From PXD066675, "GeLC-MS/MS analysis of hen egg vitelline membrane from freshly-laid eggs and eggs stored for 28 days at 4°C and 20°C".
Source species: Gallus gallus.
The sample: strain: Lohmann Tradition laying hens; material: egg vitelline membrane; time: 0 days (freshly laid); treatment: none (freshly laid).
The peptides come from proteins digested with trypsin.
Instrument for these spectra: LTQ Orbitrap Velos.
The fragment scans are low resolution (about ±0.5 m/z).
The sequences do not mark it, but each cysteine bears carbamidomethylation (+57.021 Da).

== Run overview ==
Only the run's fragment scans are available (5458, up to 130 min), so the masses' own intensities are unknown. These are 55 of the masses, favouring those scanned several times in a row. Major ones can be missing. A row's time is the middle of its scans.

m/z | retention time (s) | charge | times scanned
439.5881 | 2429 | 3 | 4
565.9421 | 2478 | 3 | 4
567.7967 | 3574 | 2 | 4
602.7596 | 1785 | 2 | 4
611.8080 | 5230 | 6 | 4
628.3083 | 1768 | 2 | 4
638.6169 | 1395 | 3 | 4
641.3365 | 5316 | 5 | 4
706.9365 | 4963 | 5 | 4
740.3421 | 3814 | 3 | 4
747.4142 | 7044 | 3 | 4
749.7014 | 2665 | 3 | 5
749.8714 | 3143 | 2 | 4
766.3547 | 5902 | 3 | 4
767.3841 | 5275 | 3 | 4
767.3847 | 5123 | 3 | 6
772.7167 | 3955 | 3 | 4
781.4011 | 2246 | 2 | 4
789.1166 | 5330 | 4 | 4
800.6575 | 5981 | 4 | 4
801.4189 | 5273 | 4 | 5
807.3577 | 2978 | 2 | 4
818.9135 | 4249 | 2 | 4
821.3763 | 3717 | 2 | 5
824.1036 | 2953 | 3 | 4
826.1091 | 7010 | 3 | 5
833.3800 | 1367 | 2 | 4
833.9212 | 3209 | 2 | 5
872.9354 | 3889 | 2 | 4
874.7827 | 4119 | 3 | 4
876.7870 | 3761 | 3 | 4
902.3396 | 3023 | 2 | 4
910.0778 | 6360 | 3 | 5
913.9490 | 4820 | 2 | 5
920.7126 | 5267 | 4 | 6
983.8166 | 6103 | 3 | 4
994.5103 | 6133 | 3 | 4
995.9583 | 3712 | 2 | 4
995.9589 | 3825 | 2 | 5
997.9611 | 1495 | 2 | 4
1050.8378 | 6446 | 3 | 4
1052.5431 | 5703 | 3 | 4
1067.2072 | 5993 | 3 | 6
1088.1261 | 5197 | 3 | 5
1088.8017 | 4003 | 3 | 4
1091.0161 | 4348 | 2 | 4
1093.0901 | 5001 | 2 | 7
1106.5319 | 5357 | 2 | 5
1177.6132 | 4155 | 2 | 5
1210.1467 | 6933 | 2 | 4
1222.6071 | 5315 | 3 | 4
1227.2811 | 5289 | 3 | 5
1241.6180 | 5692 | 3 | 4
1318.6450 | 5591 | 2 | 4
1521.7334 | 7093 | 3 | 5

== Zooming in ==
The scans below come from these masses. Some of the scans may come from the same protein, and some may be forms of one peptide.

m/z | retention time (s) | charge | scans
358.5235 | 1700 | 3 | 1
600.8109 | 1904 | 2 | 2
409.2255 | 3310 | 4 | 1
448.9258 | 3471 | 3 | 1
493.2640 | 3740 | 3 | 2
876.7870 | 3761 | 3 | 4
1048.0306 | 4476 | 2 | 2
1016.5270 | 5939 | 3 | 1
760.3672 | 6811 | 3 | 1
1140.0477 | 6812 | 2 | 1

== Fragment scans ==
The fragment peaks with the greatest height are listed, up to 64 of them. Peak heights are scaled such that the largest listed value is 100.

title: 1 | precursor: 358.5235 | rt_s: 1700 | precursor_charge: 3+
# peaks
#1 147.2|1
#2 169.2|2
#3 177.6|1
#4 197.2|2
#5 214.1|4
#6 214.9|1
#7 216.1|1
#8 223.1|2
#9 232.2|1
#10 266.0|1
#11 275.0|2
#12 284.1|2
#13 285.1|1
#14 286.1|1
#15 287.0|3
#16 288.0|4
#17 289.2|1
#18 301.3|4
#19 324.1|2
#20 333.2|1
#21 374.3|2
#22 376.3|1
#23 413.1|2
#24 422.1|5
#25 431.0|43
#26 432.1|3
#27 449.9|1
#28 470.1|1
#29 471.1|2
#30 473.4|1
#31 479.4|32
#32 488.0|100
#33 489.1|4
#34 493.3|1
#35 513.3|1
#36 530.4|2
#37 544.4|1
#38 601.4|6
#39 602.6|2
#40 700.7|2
Peak assignments: 601.4 [y5], 301.3 [y5++], 431.0 [y7++ +CV], 488.0 [y8++ +N], 214.1 [b2 +VN], 374.3 [b3 +C]
Suggested sequence: VNCVGLFHK [high, 99%]

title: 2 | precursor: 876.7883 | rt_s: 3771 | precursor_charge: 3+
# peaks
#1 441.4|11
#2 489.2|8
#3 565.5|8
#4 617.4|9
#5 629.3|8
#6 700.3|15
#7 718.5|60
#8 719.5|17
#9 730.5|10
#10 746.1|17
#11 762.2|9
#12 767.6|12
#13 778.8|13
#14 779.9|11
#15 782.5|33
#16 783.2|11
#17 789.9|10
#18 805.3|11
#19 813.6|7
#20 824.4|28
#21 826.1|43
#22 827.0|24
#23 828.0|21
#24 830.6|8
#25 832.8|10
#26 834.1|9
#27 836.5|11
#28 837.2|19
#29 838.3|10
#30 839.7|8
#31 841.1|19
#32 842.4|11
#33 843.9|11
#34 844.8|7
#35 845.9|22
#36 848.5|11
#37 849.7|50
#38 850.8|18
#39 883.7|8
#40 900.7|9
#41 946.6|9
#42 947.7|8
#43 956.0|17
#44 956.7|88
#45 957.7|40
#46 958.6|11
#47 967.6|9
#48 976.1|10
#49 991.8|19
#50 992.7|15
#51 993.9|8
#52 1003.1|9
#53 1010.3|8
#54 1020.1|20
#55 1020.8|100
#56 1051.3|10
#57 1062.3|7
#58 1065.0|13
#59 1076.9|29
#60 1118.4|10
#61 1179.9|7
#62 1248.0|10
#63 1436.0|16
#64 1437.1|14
Peak assignments: 956.7 [y10], 1436.0 [y15], 782.5 [y16++ +K], 826.1 [y17++ +S], 956.0 [y19++ +FI], 991.8 [y20++ +A], 1020.1 [y21++ +G], 1076.9 [y22++ +L], 837.2 [b16++], 629.3 [b6-H2O], 718.5 [b7 or y15++], 1437.1 [y15 13C]
Suggested sequence: ETVM[+15.9949]LGAFISKPSASHPSGSGTVVPR [fairly high, 90%]

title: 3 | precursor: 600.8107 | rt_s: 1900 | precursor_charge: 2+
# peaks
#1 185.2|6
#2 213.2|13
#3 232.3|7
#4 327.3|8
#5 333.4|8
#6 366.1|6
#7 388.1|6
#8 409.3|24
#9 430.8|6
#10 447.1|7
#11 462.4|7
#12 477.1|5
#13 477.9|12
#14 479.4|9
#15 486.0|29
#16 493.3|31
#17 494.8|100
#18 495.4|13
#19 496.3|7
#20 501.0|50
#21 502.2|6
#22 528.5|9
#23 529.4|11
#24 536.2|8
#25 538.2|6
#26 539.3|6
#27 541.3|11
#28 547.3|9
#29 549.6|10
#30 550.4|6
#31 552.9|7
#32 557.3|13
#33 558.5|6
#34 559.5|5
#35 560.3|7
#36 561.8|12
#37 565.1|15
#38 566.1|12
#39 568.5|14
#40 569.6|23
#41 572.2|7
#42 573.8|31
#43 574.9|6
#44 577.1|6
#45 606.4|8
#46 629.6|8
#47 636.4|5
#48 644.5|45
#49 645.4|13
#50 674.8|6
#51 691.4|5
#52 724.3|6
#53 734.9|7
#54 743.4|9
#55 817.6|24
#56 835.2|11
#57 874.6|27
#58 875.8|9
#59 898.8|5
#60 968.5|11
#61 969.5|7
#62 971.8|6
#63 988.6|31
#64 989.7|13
Peak assignments: 232.3 [y2 +GR], 333.4 [y3 +T], 493.3 [y4 +C], 606.4 [y5 +L], 817.6 [y7 +PN], 409.3 [y7++], 874.6 [y8 +G], 988.6 [y9 +N], 494.8 [y9++], 213.2 [b2 +LV], 327.3 [b3 +N], 486.0 [y9-H2O++], 691.4 [b7-NH3], 185.2 [a2], 875.8 [y8 13C], 989.7 [y9 13C]
Suggested sequence: LVNGPNLCTGR [high, 99%]

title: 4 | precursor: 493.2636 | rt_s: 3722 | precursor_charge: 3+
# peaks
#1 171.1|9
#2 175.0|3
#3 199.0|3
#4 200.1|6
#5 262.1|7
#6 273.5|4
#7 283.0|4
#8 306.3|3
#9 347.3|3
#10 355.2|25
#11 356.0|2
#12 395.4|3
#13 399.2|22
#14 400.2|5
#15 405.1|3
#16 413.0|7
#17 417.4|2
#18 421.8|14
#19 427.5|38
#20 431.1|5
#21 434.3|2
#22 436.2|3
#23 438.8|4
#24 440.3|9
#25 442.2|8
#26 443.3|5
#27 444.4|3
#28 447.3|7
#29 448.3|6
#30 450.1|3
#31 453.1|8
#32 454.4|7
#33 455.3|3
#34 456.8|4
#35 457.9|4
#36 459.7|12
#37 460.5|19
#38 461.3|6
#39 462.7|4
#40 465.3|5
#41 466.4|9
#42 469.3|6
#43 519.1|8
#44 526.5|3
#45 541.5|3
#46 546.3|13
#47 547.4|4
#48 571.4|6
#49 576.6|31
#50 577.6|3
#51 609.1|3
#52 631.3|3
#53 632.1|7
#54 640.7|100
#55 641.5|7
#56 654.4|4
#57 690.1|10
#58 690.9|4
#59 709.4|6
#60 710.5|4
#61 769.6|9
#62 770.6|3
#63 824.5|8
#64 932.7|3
Peak assignments: 175.0 [y1 +R], 262.1 [y2 +S], 399.2 [y3 +H], 546.3 [y4 +F], 709.4 [y5 +Y], 355.2 [y5++], 824.5 [y6 +D], 469.3 [y7++ +L], 519.1 [y8++ +V], 576.6 [y9++ +D], 640.7 [y10++ +K], 427.5 [y10+++], 690.1 [y11++ +V], 199.0 [b2 +VV], 442.2 [b4 +KD], 654.4 [b6 +VL], 769.6 [b7 +D], 171.1 [a2], 460.5 [y11+++ or y7-H2O++], 400.2 [y3 13C], 547.4 [y4 13C], 710.5 [y5 13C], 770.6 [b7 13C]
Suggested sequence: VVKDVLDYFHSR [high, 99%]

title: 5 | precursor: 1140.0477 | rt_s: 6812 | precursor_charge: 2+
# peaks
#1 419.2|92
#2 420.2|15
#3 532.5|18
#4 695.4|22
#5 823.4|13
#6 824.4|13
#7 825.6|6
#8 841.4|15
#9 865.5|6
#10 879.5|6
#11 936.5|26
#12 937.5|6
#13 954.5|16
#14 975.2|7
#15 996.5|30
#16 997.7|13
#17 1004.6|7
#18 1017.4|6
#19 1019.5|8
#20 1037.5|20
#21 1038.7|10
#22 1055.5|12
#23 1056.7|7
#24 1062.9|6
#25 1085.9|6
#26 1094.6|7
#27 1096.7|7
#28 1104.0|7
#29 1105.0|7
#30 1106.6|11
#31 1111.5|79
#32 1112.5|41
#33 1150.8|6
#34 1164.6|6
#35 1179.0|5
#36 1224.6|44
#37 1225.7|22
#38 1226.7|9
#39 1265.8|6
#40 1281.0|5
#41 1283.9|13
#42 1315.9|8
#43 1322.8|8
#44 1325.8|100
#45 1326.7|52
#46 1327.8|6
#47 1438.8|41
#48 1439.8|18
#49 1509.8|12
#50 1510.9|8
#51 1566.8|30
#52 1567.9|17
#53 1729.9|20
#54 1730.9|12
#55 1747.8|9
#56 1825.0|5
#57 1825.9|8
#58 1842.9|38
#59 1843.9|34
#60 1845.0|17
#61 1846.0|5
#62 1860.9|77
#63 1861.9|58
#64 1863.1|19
Peak assignments: 419.2 [y3 +PFR], 532.5 [y4 +I], 824.4 [y6 +EY], 996.5 [y8 +GD], 1111.5 [y9 +D], 1224.6 [y10 +I], 1325.8 [y11 +T], 1438.8 [y12 +L], 1509.8 [y13 +A], 1566.8 [y14 +G], 1729.9 [y15 +Y], 865.5 [y15++], 1004.6 [y17++ +YD], 841.4 [b8], 954.5 [b9 +L], 1055.5 [b10 +T], 1747.8 [b16], 1860.9 [b17 +I], 1094.6 [y9-NH3], 823.4 [b8-H2O], 936.5 [b9-H2O], 1037.5 [b10-H2O], 1150.8 [b11-H2O], 1322.8 [b13-H2O], 1842.9 [b17-H2O], 695.4 [y5 or b6-H2O], 420.2 [y3 13C], 825.6 [y6 13C], 997.7 [y8 13C], 1038.7 [b10-H2O 13C], 1112.5 [y9 13C], 1225.7 [y10 13C], 1326.7 [y11 13C], 1439.8 [y12 13C], 1510.9 [y13 13C], 1567.9 [y14 13C], 1730.9 [y15 13C], 1843.9 [b17-H2O 13C], 1861.9 [b17 13C]
Suggested sequence: GTIYDYGALTIDGDEYIPFR [high, 99%]

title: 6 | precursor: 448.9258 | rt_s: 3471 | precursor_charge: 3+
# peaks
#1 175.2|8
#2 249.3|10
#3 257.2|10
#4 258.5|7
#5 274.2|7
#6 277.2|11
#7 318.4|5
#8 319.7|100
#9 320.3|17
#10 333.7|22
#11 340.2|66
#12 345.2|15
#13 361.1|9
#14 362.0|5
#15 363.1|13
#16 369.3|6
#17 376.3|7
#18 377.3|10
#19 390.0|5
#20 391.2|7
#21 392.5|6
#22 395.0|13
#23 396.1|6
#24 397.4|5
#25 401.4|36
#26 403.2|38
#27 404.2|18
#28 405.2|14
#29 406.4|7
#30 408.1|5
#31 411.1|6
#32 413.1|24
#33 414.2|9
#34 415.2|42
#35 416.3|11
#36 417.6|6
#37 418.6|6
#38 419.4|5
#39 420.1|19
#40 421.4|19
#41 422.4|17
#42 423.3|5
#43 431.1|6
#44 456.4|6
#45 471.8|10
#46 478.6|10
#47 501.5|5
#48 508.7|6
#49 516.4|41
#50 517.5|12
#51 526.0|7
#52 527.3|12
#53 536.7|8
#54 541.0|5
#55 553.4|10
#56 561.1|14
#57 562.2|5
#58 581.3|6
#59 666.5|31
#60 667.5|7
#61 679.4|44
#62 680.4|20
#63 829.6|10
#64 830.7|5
Peak assignments: 175.2 [y1 +R], 274.2 [y2 +V], 403.2 [y3 +E], 516.4 [y4 +I], 679.4 [y5 +Y], 340.2 [y5++], 456.4 [b4], 553.4 [b5 +P], 277.2 [b5++], 666.5 [b6 +I], 333.7 [b6++], 829.6 [b7 +Y], 415.2 [b7++], 471.8 [b8++ +I], 536.7 [b9++ +E], 257.2 [y2-NH3], 527.3 [b9-H2O++], 517.5 [y4 13C], 667.5 [b6 13C], 680.4 [y5 13C], 830.7 [b7 13C]
Suggested sequence: ALRDPIYIEVR [high, 99%]

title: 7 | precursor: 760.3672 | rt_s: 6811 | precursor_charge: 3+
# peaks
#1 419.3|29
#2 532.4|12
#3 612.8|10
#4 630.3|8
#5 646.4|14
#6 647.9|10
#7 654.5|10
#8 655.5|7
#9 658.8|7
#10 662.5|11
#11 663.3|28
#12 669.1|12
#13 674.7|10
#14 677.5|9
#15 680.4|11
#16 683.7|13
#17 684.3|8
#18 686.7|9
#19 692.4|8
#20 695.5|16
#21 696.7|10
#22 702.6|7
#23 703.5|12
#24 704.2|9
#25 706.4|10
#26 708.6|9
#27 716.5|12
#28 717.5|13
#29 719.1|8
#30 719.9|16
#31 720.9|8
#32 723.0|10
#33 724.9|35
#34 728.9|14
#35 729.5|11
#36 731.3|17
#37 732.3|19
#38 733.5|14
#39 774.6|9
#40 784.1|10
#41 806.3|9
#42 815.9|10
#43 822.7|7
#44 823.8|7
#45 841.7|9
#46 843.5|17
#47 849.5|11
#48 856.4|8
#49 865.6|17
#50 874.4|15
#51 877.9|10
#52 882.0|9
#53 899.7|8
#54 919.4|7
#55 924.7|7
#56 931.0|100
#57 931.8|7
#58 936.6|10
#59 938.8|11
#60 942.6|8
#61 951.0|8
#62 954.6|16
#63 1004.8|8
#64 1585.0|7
The same neutral mass as scan 5, at another charge and at about the same time. The peaks in common include that scan's b9, y3, y4 and y17++.
Peak assignments: 419.3 [y3 +PFR], 532.4 [y4 +I], 695.5 [y5 +Y], 612.8 [y10++], 663.3 [y11++ +T], 1004.8 [y17++], 954.6 [b9], 1585.0 [b15], 874.4 [b16++ +Y], 931.0 [b17++ +I], 677.5 [y5-H2O], 856.4 [y15-H2O++], 936.6 [b9-H2O], 784.1 [y14++ or b15-H2O++], 865.6 [y15++ or b16-H2O++], 696.7 [y5 13C]
Suggested sequence: GTIYDYGALTIDGDEYIPFR [fairly high, 90%]

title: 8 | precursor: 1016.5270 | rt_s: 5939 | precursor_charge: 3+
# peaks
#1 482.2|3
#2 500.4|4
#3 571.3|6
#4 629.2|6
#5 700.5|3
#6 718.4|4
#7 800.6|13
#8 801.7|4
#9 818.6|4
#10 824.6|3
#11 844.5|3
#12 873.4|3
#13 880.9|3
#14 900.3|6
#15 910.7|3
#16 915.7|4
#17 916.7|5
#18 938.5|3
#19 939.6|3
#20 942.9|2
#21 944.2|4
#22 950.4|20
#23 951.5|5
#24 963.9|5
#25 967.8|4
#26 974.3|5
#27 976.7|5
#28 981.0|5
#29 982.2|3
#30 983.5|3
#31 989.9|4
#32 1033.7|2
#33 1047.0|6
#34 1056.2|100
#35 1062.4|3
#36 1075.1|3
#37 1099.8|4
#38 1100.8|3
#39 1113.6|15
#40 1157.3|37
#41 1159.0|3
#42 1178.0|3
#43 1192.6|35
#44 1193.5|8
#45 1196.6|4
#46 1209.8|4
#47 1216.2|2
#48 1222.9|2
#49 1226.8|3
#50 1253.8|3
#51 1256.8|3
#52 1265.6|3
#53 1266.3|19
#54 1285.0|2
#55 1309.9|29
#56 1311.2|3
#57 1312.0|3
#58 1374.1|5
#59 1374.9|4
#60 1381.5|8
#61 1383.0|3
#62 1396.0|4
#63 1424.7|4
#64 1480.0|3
Peak assignments: 571.3 [y5], 800.6 [y7 +TK], 1480.0 [y14], 818.6 [y15++ +R], 950.4 [y17++ +TY], 1113.6 [y20++ +DPI], 1192.6 [y22++ +AS], 938.5 [b9], 718.4 [b7-H2O], 801.7 [y7 13C]
Suggested sequence: EATESFASDPITYRPVAIALDTKGPEIR [high, 99%]

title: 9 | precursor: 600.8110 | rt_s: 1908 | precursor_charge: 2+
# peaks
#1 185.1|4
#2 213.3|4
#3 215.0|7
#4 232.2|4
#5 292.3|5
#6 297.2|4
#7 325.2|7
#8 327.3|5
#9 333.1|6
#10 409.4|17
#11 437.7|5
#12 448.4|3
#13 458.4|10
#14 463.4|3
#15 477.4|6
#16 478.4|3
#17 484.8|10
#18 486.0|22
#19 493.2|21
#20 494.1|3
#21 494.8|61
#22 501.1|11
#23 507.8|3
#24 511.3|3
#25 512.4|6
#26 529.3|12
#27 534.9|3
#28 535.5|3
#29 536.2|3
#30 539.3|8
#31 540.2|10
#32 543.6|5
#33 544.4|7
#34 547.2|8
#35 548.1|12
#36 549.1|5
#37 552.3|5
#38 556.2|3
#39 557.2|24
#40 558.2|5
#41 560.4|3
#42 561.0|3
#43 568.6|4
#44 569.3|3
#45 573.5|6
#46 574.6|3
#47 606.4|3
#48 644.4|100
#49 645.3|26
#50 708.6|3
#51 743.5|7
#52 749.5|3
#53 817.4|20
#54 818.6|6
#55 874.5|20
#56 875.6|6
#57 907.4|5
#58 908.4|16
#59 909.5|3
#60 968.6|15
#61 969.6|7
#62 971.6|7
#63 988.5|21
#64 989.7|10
Same precursor as scan 3 and at about the same time. The peaks in common include that scan's y3, y4, y5, y7, y7++, y8, y9 and y9++.
Peak assignments: 232.2 [y2 +GR], 333.1 [y3 +T], 493.2 [y4 +C], 606.4 [y5 +L], 817.4 [y7 +PN], 409.4 [y7++], 874.5 [y8 +G], 988.5 [y9 +N], 494.8 [y9++], 213.3 [b2 +LV], 327.3 [b3 +N], 708.6 [b7], 486.0 [y9-H2O++], 463.4 [b5-H2O], 185.1 [a2], 494.1 [y4 13C], 818.6 [y7 13C], 875.6 [y8 13C], 989.7 [y9 13C]
Suggested sequence: LVNGPNLCTGR [high, 99%]

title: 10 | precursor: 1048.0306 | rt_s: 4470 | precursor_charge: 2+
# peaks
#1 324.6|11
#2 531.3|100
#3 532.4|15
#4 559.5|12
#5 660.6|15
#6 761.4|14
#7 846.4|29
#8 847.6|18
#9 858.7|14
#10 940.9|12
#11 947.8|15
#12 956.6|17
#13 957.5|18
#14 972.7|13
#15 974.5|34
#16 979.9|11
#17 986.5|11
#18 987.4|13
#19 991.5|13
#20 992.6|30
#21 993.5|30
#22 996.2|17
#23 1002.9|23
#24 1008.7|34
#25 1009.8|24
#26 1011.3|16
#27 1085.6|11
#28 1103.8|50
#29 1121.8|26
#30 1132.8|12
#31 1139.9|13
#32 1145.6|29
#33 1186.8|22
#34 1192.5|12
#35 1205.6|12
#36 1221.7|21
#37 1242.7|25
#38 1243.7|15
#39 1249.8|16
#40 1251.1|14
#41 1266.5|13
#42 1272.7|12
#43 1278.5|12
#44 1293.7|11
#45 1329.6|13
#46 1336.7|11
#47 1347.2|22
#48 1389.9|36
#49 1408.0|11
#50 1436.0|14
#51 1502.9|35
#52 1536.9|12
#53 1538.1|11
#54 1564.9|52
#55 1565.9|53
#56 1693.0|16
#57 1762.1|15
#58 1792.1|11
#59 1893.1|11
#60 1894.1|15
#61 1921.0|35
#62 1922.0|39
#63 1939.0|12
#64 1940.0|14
Peak assignments: 531.3 [y5], 846.4 [y8 +SVE], 974.5 [y9 +Q], 1103.8 [y10 +E], 1894.1 [y16], 947.8 [y16++], 992.6 [b8], 1249.8 [b10 +EQ], 1336.7 [b11 +S], 1564.9 [b13 +VE], 1921.0 [b17], 1085.6 [y10-H2O], 1242.7 [y11-NH3], 532.4 [y5 13C], 847.6 [y8 13C], 1243.7 [y11-NH3 13C], 1565.9 [b13 13C], 1922.0 [b17 13C]
Suggested sequence: SNVQFLFREQSVEGAVER [high, 99%]

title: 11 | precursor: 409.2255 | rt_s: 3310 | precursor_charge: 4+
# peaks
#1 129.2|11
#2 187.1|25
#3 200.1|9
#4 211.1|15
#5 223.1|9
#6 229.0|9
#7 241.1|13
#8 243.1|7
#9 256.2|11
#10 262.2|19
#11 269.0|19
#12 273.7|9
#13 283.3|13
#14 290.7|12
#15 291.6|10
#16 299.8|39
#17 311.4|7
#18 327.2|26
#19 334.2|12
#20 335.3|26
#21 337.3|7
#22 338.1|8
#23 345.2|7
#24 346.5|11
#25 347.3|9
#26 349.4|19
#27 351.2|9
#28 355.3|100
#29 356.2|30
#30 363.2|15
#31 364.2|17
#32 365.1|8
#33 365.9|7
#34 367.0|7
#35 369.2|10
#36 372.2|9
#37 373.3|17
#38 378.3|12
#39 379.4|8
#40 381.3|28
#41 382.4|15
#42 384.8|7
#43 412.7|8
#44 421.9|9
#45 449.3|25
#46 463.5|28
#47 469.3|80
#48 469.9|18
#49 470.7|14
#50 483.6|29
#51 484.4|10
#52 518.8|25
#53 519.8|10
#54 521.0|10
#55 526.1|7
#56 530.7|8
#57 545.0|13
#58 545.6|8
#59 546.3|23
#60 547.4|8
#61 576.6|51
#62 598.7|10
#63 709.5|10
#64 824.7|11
Relative to scan 4, this peptide measures about 156.10 Da heavier. Recurring here: that scan's y2, y4, y5, y7++, y8++ and y9++. Shifted by that mass: scan 4's b2 to 355.3 (b3 here).
Peak assignments: 262.2 [y2 +SR], 546.3 [y4 +FH], 709.5 [y5 +Y], 469.3 [y7++ +LD], 518.8 [y8++ +V], 576.6 [y9++ +D], 384.8 [y9+++], 256.2 [b2 +RV], 355.3 [b3 +V], 299.8 [b5++ +KD], 349.4 [b6++ +V], 463.5 [b8++ +LD], 545.0 [b9++ +Y], 381.3 [y3-H2O], 337.3 [b3-H2O], 327.2 [a3], 356.2 [b3 13C], 547.4 [y4 13C]
Suggested sequence: RVVKDVLDYFHSR [high, 99%]

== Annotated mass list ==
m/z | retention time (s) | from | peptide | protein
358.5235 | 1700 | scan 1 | VNCVGLFHK | Chicken beta-microseminoprotein-like 3 (A0A8M0FGD4)
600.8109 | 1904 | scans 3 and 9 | LVNGPNLCTGR | CD163L
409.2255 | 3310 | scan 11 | RVVKDVLDYFHSR | Retinoic acid receptor responder protein 2 (A0A0K0PUH6)
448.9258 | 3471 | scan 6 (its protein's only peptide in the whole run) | ALRDPIYIEVR | ZBP (rests on one peptide)
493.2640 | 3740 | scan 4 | VVKDVLDYFHSR | Retinoic acid receptor responder protein 2 (A0A0K0PUH6)
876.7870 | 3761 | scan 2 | ETVM[+15.9949]LGAFISKPSASHPSGSGTVVPR | Long intergenic non-protein coding RNA 954 (A0A8V0XAA5)
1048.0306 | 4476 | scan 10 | SNVQFLFREQSVEGAVER | Retinoic acid receptor responder protein 2 (A0A0K0PUH6)
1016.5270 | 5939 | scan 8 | EATESFASDPITYRPVAIALDTKGPEIR | PKM
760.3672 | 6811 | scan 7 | GTIYDYGALTIDGDEYIPFR | GPX3
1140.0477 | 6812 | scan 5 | GTIYDYGALTIDGDEYIPFR | GPX3

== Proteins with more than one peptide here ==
- Scans 4, 10 and 11: 3 peptides of Retinoic acid receptor responder protein 2 (A0A0K0PUH6). These scans cover residues 25-55 of its 162 residues.